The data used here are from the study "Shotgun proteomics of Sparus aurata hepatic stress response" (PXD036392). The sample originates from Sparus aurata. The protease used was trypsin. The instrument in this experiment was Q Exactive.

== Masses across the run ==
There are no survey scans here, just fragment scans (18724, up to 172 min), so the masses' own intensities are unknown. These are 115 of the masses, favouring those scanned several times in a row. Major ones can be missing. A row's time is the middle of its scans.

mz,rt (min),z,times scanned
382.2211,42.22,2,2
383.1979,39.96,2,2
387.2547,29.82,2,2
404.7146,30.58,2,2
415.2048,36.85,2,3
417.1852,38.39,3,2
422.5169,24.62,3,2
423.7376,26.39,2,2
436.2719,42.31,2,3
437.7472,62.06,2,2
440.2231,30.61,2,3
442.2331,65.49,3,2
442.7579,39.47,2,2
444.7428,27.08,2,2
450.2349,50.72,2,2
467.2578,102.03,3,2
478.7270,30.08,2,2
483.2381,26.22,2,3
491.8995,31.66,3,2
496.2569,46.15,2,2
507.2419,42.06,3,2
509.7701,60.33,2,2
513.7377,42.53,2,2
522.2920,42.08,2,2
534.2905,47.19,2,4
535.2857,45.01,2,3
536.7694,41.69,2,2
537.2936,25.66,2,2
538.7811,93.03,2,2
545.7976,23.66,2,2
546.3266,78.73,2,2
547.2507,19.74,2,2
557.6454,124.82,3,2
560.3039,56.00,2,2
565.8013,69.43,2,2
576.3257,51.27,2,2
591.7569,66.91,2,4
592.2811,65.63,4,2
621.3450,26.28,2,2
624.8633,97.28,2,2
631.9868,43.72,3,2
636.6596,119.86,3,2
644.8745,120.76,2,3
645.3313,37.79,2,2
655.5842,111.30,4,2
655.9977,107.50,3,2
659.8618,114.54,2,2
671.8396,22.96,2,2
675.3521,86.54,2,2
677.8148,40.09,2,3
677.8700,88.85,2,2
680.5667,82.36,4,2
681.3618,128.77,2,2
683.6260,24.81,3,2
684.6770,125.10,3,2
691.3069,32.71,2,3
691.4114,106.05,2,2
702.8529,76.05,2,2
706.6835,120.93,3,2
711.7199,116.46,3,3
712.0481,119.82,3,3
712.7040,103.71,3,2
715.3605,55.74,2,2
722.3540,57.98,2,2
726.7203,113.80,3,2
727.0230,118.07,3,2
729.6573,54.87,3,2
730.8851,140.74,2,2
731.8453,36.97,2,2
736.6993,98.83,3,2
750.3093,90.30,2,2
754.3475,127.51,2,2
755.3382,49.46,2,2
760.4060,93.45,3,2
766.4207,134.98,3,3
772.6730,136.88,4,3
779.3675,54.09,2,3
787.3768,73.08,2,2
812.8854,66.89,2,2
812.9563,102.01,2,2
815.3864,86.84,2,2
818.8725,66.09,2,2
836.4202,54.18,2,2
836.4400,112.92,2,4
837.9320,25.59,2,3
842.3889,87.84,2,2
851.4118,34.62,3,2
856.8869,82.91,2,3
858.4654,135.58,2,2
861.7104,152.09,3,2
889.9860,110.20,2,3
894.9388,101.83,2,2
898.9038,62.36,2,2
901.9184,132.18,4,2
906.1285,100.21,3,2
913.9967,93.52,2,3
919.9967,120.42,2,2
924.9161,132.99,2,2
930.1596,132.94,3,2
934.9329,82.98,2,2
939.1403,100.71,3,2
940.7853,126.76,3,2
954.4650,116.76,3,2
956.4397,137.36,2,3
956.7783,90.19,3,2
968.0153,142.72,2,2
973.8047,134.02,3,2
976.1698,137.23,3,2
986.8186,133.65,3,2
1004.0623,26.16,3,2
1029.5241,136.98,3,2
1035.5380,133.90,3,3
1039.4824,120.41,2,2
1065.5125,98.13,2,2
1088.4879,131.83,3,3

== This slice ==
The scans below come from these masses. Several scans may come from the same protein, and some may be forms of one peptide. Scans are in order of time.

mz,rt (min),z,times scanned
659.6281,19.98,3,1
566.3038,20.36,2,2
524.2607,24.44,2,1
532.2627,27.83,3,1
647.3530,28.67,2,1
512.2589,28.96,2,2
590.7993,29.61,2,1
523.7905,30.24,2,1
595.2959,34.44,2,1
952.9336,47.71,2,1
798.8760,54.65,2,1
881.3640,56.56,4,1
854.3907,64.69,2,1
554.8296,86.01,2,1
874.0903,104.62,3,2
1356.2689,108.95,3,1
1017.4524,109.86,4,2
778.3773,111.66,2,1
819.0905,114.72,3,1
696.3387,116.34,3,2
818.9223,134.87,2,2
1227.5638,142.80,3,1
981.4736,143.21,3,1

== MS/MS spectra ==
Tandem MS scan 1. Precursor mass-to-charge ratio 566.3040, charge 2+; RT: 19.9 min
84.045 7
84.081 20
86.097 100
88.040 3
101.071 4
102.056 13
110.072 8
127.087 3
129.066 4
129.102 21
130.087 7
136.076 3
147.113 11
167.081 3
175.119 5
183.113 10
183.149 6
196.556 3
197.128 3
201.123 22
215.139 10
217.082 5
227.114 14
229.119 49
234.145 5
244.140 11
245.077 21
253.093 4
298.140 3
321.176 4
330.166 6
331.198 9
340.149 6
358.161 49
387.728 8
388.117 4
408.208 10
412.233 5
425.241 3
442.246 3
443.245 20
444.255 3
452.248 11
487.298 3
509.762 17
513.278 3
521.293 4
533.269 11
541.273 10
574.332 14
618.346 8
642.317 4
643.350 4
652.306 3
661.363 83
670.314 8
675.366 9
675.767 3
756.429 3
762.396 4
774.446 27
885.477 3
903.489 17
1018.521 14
Interpretation: IDEISSRPSK (prob. 99%)
Source protein: Apoptosis-inducing factor 1, mitochondrial (AIFM1, A0A671W916)
Peak identities:
84.045	Imm-E-H2O
84.081	Imm-K-NH3
86.097	Imm-L/I
88.040	Imm-D
102.056	Imm-E
129.102	y1-H2O+
130.087	y1-NH3+
147.113	y1+
201.123	a2+
217.082	int DE-CO
229.119	b2+
234.145	y2+
244.140	int SR
245.077	int DE
330.166	a3+
331.198	y3+
340.149	b3-H2O+
358.161	b3+
387.728	y7++
443.245	y8-H2O++
444.255	int ISSR
452.248	y8++
487.298	y4+
509.762	y9++
574.332	y5+
643.350	y6-H2O+
661.363	y6+
756.429	y7-H2O+
774.446	y7+
885.477	y8-H2O+
903.489	y8+
1018.521	y9+

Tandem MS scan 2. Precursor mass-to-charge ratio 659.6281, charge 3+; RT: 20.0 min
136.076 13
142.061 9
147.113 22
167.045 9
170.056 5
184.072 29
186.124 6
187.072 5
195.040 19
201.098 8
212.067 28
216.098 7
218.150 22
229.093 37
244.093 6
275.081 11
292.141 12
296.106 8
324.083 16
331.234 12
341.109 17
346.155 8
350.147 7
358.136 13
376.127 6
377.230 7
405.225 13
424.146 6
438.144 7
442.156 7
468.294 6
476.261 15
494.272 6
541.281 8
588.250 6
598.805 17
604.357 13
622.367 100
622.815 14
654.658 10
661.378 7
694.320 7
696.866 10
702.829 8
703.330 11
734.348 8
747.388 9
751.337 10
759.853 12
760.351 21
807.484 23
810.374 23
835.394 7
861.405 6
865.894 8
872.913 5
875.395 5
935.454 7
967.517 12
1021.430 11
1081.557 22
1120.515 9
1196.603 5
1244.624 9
Interpretation: NNETNC[Carbamidomethyl]YNC[Carbamidomethyl]GKPGHLAK (prob. 99%)
Source protein: CCHC-type zinc finger, nucleic acid binding protein a (ZCCHC13, A0A671VZK3)
Peak identities:
136.076	Imm-Y
147.113	y1+
186.124	int GK
201.098	a2+
212.067	b2-NH3+
216.098	int TN
218.150	y2+
229.093	b2+
244.093	int NE
275.081	int NC[Carbamidomethyl]
292.141	int PGH
331.234	y3+
341.109	b3-NH3+
346.155	int C[Carbamidomethyl]GK
358.136	b3+
376.127	int TNC[Carbamidomethyl]
405.225	int PGHL
438.144	int NC[Carbamidomethyl]Y
442.156	b4-NH3+
468.294	y4+
476.261	int PGHLA
541.281	y10++
622.367	y6+
622.815	y11++
694.320	y12-NH3++
702.829	y12++
703.330	y12++ M+1
751.337	y13-NH3++
759.853	y13++
760.351	y13++ M+1
807.484	y8+
810.374	y14++
865.894	y15-H2O++
967.517	y9+
1081.557	y10+
1244.624	y11+

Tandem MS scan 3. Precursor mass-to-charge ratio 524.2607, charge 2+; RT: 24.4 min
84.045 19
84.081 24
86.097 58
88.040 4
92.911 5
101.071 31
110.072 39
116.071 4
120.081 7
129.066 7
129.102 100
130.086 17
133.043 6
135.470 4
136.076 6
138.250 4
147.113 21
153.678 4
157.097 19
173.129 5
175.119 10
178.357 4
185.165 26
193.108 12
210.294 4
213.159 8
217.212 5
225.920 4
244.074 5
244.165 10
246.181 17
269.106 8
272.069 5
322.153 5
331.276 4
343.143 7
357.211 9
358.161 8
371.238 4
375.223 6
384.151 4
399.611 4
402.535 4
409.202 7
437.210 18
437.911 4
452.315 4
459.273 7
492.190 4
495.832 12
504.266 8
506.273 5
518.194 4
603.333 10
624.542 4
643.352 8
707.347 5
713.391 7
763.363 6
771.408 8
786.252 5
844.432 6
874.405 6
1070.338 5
Interpretation: GVQC[Carbamidomethyl]VEEVK (prob. 99%)
Source protein: Protein BCCIP homolog (BCCIP, A0A671Y4L9)
Peak identities:
84.045	Imm-E-H2O
84.081	Imm-K-NH3
101.071	Imm-Q
129.102	a2+
130.086	y1-NH3+
133.043	Imm-C(cam)
147.113	y1+
157.097	b2+
246.181	y2+
357.211	y3-H2O+
358.161	int VEE
375.223	y3+
437.210	y7-H2O++
504.266	y4+
518.194	int C[Carbamidomethyl]VEE
603.333	y5+
763.363	y6+

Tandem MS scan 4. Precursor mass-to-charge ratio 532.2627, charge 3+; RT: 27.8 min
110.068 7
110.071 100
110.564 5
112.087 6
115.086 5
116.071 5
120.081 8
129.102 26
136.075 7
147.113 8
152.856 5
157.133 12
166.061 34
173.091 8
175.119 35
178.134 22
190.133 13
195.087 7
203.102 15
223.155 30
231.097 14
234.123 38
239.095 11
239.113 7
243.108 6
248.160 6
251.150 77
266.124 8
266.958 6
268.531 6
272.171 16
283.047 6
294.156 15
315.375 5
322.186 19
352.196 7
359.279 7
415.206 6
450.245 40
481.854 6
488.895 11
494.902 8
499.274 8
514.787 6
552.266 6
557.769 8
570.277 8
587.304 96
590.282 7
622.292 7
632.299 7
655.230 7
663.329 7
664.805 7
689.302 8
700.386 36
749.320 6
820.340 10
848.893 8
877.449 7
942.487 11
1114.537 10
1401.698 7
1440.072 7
Interpretation: LHTEGDNQLHQFR (prob. 99%)
Source protein: malate synthase (ugl, A0A671VCU3)
Peak identities:
110.071	Imm-H
112.087	Imm-R-NH3
120.081	Imm-F
175.119	y1+
203.102	int TE-CO
223.155	a2+
231.097	int TE
239.113	int HT
243.108	int NQ
251.150	b2+
266.124	int HQ
294.156	y4++
322.186	y2+
352.196	b3+
450.245	y3+
557.769	y9++
570.277	y4-NH3+
587.304	y4+
622.292	y10++
700.386	y5+
749.320	b7-H2O+
942.487	y7+
1114.537	y9+

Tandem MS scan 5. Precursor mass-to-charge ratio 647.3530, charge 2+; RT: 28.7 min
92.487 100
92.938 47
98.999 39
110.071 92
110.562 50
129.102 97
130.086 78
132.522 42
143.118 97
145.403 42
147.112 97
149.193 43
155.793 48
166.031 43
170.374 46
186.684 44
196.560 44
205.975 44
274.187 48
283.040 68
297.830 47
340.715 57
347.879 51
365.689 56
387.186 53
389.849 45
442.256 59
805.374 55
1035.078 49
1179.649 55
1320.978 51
Interpretation: not identified

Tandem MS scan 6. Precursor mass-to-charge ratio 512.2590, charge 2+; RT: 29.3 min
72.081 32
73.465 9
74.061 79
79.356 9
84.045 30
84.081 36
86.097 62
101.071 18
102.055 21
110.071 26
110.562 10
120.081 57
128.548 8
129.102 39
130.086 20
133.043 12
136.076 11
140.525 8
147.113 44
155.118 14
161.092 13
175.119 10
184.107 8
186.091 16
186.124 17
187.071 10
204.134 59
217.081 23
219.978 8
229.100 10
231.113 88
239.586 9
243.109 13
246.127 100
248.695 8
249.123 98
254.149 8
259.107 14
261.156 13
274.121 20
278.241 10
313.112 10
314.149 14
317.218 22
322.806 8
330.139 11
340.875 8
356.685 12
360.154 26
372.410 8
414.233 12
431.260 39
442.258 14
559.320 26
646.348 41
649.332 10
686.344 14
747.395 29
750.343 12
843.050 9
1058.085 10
Interpretation: EFTSQNLGK (prob. 99%)
Source protein: Eukaryotic translation initiation factor 3 subunit H (EIF3H, A0A671X900)
Peak identities:
74.061	Imm-T
84.045	Imm-E-H2O
84.081	Imm-K-NH3
86.097	Imm-L/I
101.071	Imm-Q
102.055	a1+
120.081	Imm-F
129.102	y1-H2O+
130.086	y1-NH3+
147.113	y1+
186.124	y2-H2O+
204.134	y2+
249.123	a2+
259.107	b2-H2O+
317.218	y3+
330.139	int SQN
360.154	b3-H2O+
414.233	y4-NH3+
431.260	y4+
559.320	y5+
646.348	y6+
747.395	y7+

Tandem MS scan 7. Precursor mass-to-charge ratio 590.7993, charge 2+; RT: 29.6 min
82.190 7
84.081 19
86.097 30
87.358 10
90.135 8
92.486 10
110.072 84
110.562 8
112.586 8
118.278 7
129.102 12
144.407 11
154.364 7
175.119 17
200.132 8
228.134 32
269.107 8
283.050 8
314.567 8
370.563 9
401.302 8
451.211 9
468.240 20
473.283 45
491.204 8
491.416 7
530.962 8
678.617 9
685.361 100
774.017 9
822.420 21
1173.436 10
Interpretation: LNMHPDGGIAR (prob. 99%)
Source protein: Allantoate amidinohydrolase (S4W3N7)
Peak identities:
86.097	Imm-L/I
110.072	Imm-H
175.119	y1+
228.134	b2+
269.107	int MH
473.283	y5+
685.361	y7+
822.420	y8+

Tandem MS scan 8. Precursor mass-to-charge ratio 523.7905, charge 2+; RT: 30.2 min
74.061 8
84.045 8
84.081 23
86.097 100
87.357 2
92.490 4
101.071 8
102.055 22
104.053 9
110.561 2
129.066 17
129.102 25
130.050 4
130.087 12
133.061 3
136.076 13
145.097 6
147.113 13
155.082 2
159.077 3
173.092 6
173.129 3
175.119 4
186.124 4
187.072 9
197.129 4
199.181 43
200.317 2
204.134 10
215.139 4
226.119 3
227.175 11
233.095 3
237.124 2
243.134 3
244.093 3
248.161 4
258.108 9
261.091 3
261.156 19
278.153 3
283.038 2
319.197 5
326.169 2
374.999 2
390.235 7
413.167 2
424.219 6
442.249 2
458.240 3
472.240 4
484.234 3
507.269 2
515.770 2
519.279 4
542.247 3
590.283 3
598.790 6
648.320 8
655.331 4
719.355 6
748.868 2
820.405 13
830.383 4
Interpretation: LLTAEEAATK (prob. 99%)
Source protein: Tropomyosin 1 (TPM1, A0A671XVK0)
Peak identities:
74.061	Imm-T
84.045	Imm-E-H2O
84.081	Imm-K-NH3
86.097	Imm-L/I
102.055	Imm-E
129.102	y1-H2O+
130.087	y1-NH3+
145.097	int TA-CO
147.113	y1+
155.082	int TA-H2O
173.092	int TA
197.129	int LT-H2O
199.181	a2+
215.139	int LT
227.175	b2+
248.161	y2+
319.197	y3+
390.235	y4+
458.240	y9-H2O++
519.279	y5+
648.320	y6+
719.355	y7+
820.405	y8+

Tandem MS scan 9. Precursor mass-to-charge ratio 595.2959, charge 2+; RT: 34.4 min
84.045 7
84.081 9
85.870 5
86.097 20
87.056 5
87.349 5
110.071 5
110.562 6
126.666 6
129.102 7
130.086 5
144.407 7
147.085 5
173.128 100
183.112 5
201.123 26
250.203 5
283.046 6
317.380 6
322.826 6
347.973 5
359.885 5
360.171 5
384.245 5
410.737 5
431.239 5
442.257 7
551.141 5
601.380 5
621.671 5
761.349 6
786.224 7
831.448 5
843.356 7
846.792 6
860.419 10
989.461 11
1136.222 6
Interpretation: SIEVDTNHFK (prob. 90%)
Source protein: Allantoate amidinohydrolase (S4W3N7)
Peak identities:
84.045	Imm-E-H2O
84.081	Imm-K-NH3
86.097	Imm-L/I
87.056	Imm-N
110.071	Imm-H
129.102	y1-H2O+
130.086	y1-NH3+
173.128	a2+
183.112	b2-H2O+
201.123	b2+
431.239	y3+
761.349	y6+
860.419	y7+
989.461	y8+

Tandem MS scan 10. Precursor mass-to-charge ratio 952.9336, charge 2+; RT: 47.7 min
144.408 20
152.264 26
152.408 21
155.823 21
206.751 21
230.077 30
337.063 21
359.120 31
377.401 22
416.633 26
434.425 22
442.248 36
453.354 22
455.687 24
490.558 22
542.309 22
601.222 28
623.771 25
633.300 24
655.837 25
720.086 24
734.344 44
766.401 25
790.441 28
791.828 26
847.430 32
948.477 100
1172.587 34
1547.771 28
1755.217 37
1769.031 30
Interpretation: NDENQDQITITGYEHK (prob. 90%)
Source protein: Vigilin (HDLBP, A0A671VJ82)
Peak identities:
230.077	b2+
359.120	b3+
601.222	b5+
633.300	y5+
734.344	y6+
847.430	y7+
948.477	y8+
1172.587	y10-NH3+

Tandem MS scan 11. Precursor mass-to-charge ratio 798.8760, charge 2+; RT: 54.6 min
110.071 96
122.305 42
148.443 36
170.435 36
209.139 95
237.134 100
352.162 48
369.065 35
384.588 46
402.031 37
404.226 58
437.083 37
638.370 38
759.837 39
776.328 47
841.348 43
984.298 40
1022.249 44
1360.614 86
Interpretation: HVDIGDLAPC[Carbamidomethyl]DTQR (prob. 90%)
Source protein: malate synthase (ugl, A0A671VCU3)
Peak identities:
110.071	Imm-H
209.139	a2+
237.134	b2+
352.162	b3+
404.226	y3+
776.328	y6+
1360.614	y12+

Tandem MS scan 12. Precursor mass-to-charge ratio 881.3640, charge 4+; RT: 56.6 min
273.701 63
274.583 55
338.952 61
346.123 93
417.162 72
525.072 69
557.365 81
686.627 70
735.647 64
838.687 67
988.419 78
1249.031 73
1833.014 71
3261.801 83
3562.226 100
Interpretation: TDEAQPDVKEEEEEEEGEEEEEEKAEEAEK (prob. 60%)
Source protein: Calnexin (CANX, A0A671UDM8), if the peptide is right
Peak identities:
346.123	b3+
417.162	b4+

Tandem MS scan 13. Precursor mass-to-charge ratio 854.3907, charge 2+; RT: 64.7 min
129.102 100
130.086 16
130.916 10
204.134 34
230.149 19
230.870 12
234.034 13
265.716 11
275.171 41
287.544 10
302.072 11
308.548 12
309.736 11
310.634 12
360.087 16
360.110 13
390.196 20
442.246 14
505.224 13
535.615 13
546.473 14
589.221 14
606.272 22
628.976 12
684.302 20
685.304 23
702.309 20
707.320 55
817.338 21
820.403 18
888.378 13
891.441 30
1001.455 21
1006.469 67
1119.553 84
Interpretation: C[Pyro-carbamidomethyl]SETKLDAITTDDAGK (prob. 70%)
Source protein: Hemopexin (hpxb, A0A671UBA2), if the peptide is right
Peak identities:
129.102	y1-H2O+
130.086	y1-NH3+
204.134	y2+
230.149	int TK
275.171	y3+
360.087	b3+
390.196	y4+
505.224	y5+
606.272	y6+
684.302	b6-H2O+
702.309	b6+
707.320	y7+
817.338	b7+
820.403	y8+
888.378	b8+
891.441	y9+
1001.455	b9+
1006.469	y10+
1119.553	y11+

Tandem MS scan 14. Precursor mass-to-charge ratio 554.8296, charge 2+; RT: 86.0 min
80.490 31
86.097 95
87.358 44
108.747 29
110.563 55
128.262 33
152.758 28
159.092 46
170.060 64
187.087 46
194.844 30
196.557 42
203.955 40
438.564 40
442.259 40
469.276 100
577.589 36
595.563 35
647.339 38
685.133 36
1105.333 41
Interpretation: WQVLLPPQK (prob. 60%)
Source protein: Allantoate amidinohydrolase (S4W3N7), if the peptide is right
Peak identities:
86.097	Imm-L/I
159.092	Imm-W
469.276	y4+

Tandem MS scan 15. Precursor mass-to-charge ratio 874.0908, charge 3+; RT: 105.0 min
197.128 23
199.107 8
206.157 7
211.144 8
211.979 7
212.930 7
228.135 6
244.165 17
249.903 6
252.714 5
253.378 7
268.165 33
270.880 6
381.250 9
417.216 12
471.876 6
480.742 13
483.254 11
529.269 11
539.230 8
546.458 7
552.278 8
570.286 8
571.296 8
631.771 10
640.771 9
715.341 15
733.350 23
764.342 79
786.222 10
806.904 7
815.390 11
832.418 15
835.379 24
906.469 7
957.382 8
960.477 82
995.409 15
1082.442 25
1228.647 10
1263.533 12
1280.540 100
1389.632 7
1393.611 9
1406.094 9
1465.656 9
Interpretation: PASLNSYVQPVALPTSC[Carbamidomethyl]APAGTMC[Carbamidomethyl]K (prob. 99%)
Source protein: a variant or close relative of trypsin (LOC115566653, A0A671WLF8)
Peak identities:
197.128	int PV
199.107	int PT
211.144	int LP
228.135	a3+
268.165	int PVA
381.250	int PVAL
483.254	b5+
539.230	y4+
552.278	b6-H2O+
570.286	b6+
631.771	y12-H2O++
640.771	y12++
715.341	b7-H2O+
733.350	b7+
764.342	y7+
815.390	b8-NH3+
832.418	b8+
835.379	y8+
960.477	b9+
995.409	y9+
1082.442	y10+
1280.540	y12+

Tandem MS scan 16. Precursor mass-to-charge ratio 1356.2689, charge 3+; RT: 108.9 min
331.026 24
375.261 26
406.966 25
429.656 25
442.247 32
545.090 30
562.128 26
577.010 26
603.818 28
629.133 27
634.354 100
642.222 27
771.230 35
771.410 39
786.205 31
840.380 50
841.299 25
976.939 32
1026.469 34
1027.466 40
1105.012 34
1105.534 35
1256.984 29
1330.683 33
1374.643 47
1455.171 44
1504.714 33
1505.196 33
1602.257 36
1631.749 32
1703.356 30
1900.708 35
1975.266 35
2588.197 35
Interpretation: DSC[Carbamidomethyl]QGDSGGPVVC[Carbamidomethyl]NGQLQGVVSWGYGC[Carbamidomethyl]AERDHPGVYAK (prob. 60%)
Source protein: trypsin (LOC115566653, A0A671WLF8), if the peptide is right
Peak identities:
634.354	y6+
771.410	y7+
840.380	y15++
976.939	y17++
1026.469	y18++
1374.643	y25++
1602.257	y29++

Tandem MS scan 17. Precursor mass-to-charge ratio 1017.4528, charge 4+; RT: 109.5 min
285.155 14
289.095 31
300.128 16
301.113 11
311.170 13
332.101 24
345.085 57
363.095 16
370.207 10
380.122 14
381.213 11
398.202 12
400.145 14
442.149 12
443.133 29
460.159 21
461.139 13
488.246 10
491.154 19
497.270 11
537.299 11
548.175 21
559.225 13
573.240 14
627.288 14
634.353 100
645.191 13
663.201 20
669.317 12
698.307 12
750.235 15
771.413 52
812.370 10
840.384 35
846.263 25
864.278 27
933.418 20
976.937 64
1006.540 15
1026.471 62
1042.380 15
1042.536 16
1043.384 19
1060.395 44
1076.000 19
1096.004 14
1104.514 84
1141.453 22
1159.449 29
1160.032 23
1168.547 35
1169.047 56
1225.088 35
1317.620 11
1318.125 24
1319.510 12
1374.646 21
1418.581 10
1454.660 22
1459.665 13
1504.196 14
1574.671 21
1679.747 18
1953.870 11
Interpretation: DSC[Carbamidomethyl]QGDSGGPVVC[Carbamidomethyl]NGQLQGVVSWGYGC[Carbamidomethyl]AERDHPGVYAK (prob. 99%)
Source protein: trypsin (LOC115566653, A0A671WLF8)
Peak identities:
285.155	int QGV
289.095	int C[Carbamidomethyl]Q
300.128	int NGQ
301.113	int QGD
311.170	int GGPV
332.101	int C[Carbamidomethyl]NG
345.085	b3-H2O+
363.095	b3+
370.207	int QLQ
381.213	y3+
460.159	int C[Carbamidomethyl]NGQ
488.246	int PGVYA
491.154	b4+
537.299	y5+
548.175	b5+
627.288	int PVVC[Carbamidomethyl]NG
634.353	y6+
645.191	b6-H2O+
663.201	b6+
750.235	b7+
771.413	y7+
840.384	y15++
846.263	b9-H2O+
864.278	b9+
933.418	y16++
976.937	y17++
1026.471	y18++
1042.380	b11-H2O+
1042.536	y9+
1043.384	b11-NH3+
1060.395	b11+
1076.000	y19++
1096.004	y20-NH3++
1104.514	y20++
1141.453	b12-H2O+
1159.449	b12+
1160.032	y21-NH3++
1168.547	y21++
1169.047	y21++ M+1
1225.088	y22++
1317.620	y24++
1318.125	y24++ M+1
1319.510	b13+
1374.646	y25++
1454.660	y26++
1459.665	y13+
1504.196	y27++
1679.747	y15+

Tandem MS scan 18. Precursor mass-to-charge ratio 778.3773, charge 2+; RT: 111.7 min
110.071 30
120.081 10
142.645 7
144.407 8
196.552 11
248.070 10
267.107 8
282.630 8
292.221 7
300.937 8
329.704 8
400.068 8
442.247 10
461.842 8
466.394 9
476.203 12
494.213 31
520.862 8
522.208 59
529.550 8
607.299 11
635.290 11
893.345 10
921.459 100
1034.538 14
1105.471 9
Interpretation: [Gln->pyro-Glu]-QWSHLPVC[Carbamidomethyl]TAAFR (prob. 60%)
Source protein: Hemopexin (hpxb, A0A671UBA2), if the peptide is right
Peak identities:
110.071	Imm-H
120.081	Imm-F
494.213	a4+
522.208	b4+
607.299	a5+
635.290	b5+
921.459	y8+
1034.538	y9+

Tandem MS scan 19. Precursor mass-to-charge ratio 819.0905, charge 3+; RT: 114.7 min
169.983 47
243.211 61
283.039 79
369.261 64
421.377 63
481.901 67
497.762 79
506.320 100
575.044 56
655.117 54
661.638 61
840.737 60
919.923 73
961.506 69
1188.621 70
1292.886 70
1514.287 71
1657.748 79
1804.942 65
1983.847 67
Interpretation: VIRHPNYNSWNIDNDIMLIK (prob. 90%)
Source protein: trypsin (LOC115566653, A0A671WLF8)
Peak identities:
369.261	b3+
497.762	b8++
506.320	b4+
919.923	b15++
961.506	y8+
1188.621	y10+

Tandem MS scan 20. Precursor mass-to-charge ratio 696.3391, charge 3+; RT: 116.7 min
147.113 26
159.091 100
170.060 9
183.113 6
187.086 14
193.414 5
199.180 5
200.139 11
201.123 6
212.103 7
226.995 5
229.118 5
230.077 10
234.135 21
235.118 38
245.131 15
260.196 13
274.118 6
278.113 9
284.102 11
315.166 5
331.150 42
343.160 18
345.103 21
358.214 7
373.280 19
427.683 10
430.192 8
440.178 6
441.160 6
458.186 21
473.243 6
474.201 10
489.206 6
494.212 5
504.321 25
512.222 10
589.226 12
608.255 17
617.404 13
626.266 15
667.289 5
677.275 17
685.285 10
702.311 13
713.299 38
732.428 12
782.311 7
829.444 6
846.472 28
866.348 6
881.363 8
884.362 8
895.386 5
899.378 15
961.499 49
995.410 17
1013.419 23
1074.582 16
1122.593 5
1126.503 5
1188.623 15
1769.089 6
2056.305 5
Interpretation: HPNYNSWNIDNDIMLIK (prob. 99%)
Source protein: trypsin (LOC115566653, A0A671WLF8)
Peak identities:
147.113	y1+
159.091	Imm-W
201.123	int ID-CO
212.103	int PN
229.118	int ID
230.077	int DN
235.118	b2+
245.131	int IM
260.196	y2+
274.118	int SW
278.113	int NY
331.150	b3-H2O+
343.160	int NID
345.103	int DND
358.214	int IML
373.280	y3+
458.186	int IDND
473.243	int DIML
474.201	int NDIM
489.206	int PNYN
494.212	b4-H2O+
504.321	y4+
512.222	b4+
608.255	b5-H2O+
617.404	y5+
626.266	b5+
713.299	b6+
732.428	y6+
829.444	y7-NH3+
846.472	y7+
881.363	b7-H2O+
899.378	b7+
961.499	y8+
995.410	b8-H2O+
1013.419	b8+
1074.582	y9+
1126.503	b9+
1188.623	y10+

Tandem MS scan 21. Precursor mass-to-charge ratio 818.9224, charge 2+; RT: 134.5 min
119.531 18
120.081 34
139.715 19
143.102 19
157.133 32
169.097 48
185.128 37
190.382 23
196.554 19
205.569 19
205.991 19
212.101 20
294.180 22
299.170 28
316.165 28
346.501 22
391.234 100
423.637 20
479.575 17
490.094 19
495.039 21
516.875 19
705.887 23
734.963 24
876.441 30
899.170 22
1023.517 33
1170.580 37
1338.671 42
Interpretation: IANPAFFEDLQPFK (prob. 99%)
Source protein: Calnexin (CANX, A0A671UDM8)
Peak identities:
120.081	Imm-F
157.133	a2+
169.097	int PA
185.128	b2+
212.101	int NP
294.180	y2+
299.170	b3+
316.165	int PAF
391.234	y3+
876.441	y7+
1023.517	y8+
1170.580	y9+
1338.671	y11+

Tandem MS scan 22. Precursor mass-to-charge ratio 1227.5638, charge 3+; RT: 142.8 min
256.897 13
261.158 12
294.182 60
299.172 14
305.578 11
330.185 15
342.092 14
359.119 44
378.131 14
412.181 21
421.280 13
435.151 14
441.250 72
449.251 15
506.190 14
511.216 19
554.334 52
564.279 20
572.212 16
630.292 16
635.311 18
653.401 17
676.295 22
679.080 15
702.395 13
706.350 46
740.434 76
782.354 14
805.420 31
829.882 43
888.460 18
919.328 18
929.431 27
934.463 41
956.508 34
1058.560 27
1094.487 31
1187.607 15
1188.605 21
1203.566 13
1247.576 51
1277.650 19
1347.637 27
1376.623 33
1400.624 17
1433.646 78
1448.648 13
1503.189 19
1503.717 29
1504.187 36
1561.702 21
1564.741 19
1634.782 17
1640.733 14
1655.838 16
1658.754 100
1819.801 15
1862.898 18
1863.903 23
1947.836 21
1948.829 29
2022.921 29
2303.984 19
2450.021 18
Interpretation: GIQDDFPGVPTHLDAAVEC[Carbamidomethyl]PQGEC[Carbamidomethyl]MTDSVLFFK (prob. 99%)
Source protein: Hemopexin (hpxb, A0A671UBA2)
Peak identities:
261.158	int LF
294.182	y2+
299.172	b3+
359.119	int QDD
378.131	int DDF
412.181	int PQGE
435.151	int MTDS
441.250	y3+
449.251	int PTHL
506.190	int QDDF
511.216	b5-H2O+
554.334	y4+
564.279	int PTHLD
572.212	int PQGEC[Carbamidomethyl]
635.311	int PTHLDA
653.401	y5+
676.295	b6+
740.434	y6+
829.882	y14++
929.431	b9+
956.508	y8+
1247.576	y10+
1376.623	y11+
1433.646	y12+
1503.189	y27++
1561.702	y13+
1634.782	b16+
1640.733	y14-H2O+
1658.754	y14+
1862.898	b18+
1863.903	b18+ M+1
1947.836	y16+
1948.829	y16+ M+1
2022.921	b19+
2303.984	y20+

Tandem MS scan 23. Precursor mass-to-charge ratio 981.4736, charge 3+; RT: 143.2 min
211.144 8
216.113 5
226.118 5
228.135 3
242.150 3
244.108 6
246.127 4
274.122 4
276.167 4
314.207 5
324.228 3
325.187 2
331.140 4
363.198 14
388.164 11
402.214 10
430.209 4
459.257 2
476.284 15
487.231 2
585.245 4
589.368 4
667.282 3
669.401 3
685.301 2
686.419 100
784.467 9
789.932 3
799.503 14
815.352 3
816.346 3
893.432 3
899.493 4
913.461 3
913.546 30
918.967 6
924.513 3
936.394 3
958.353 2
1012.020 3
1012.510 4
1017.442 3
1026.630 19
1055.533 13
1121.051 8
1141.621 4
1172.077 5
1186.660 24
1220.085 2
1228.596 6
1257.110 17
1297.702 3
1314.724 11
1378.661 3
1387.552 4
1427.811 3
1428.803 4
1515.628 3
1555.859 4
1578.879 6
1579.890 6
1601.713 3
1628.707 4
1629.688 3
Interpretation: VSGWGNTMSSVSGDQLQC[Carbamidomethyl]LNIPILSTR with a sodium ion in place of a proton (+21.982 Da); the site is not settled (prob. 90%)
Source protein: a variant or close relative of trypsin (LOC115566653, A0A671WLF8)
Peak identities:
211.144	int IP
216.113	int GW-CO
226.118	b3-H2O+
228.135	int LN
242.150	int QL
244.108	int GW
246.127	int C[Carbamidomethyl]L-CO
274.122	int C[Carbamidomethyl]L
276.167	y2+
314.207	int ILS
324.228	int IPI
325.187	int NIP
331.140	int SGW
363.198	y3+
388.164	int C[Carbamidomethyl]LN
402.214	a4+
430.209	b4+
459.257	y4-NH3+
476.284	y4+
487.231	b5+
589.368	y5+
685.301	b7-NH3+
686.419	y6+
799.503	y7+
815.352	b8-H2O+
913.546	y8+
918.967	y16++
1012.020	y18++
1026.630	y9+
1055.533	y19++
1121.051	y20++
1186.660	y10+
1220.085	y22-NH3++
1228.596	y22++
1257.110	y23++
1297.702	y11-NH3+
1314.724	y11+
1378.661	y25++
1387.552	b14+
1427.811	y12+
1428.803	y12+ M+1
1515.628	b15+
1555.859	y13+
1628.707	b16+

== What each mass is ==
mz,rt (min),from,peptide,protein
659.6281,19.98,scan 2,NNETNC[Carbamidomethyl]YNC[Carbamidomethyl]GKPGHLAK,ZCCHC13
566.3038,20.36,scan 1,IDEISSRPSK,AIFM1
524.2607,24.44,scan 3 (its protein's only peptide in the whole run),GVQC[Carbamidomethyl]VEEVK,BCCIP (rests on one peptide)
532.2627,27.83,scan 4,LHTEGDNQLHQFR,ugl
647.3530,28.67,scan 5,unknown,-
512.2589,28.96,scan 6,EFTSQNLGK,EIF3H
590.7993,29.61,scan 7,LNMHPDGGIAR,Allantoate amidinohydrolase (S4W3N7)
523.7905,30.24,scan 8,LLTAEEAATK,TPM1
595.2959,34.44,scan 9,SIEVDTNHFK,Allantoate amidinohydrolase (S4W3N7)
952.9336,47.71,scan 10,NDENQDQITITGYEHK,HDLBP
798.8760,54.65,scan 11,HVDIGDLAPC[Carbamidomethyl]DTQR,ugl
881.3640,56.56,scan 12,TDEAQPDVKEEEEEEEGEEEEEEKAEEAEK (uncertain),"CANX, if the peptide is right"
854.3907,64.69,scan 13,C[Pyro-carbamidomethyl]SETKLDAITTDDAGK (uncertain),"hpxb, if the peptide is right"
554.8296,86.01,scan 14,WQVLLPPQK (uncertain),"Allantoate amidinohydrolase (S4W3N7), if the peptide is right"
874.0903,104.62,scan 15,PASLNSYVQPVALPTSC[Carbamidomethyl]APAGTMC[Carbamidomethyl]K,a variant or close relative of trypsin (A0A671WLF8)
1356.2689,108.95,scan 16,DSC[Carbamidomethyl]QGDSGGPVVC[Carbamidomethyl]NGQLQGVVSWGYGC[Carbamidomethyl]AERDHPGVYAK (uncertain),"trypsin (A0A671WLF8), if the peptide is right"
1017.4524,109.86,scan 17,DSC[Carbamidomethyl]QGDSGGPVVC[Carbamidomethyl]NGQLQGVVSWGYGC[Carbamidomethyl]AERDHPGVYAK,trypsin (A0A671WLF8)
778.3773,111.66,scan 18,[Gln->pyro-Glu]-QWSHLPVC[Carbamidomethyl]TAAFR (uncertain),"hpxb, if the peptide is right"
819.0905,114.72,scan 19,VIRHPNYNSWNIDNDIMLIK,trypsin (A0A671WLF8)
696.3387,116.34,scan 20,HPNYNSWNIDNDIMLIK,trypsin (A0A671WLF8)
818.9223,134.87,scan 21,IANPAFFEDLQPFK,CANX
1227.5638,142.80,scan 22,GIQDDFPGVPTHLDAAVEC[Carbamidomethyl]PQGEC[Carbamidomethyl]MTDSVLFFK,hpxb
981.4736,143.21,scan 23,VSGWGNTMSSVSGDQLQC[Carbamidomethyl]LNIPILSTR with a sodium ion in place of a proton (+21.982 Da) (unlocalised),a variant or close relative of trypsin (A0A671WLF8)

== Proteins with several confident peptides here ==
- Scans 4 and 11: 2 peptides of malate synthase (ugl, A0A671VCU3). These scans cover residues 127-140 and 415-427 of its 587 residues.
- Scans 7 and 9: 2 peptides of Allantoate amidinohydrolase (S4W3N7). These scans cover residues 183-193 and 291-300 of its 399 residues. Scan 14 may belong here too.
- Scans 15, 17, 19, 20 and 23: 5 peptides of trypsin (LOC115566653, A0A671WLF8) or of its close relatives. Scan 16 may belong here too.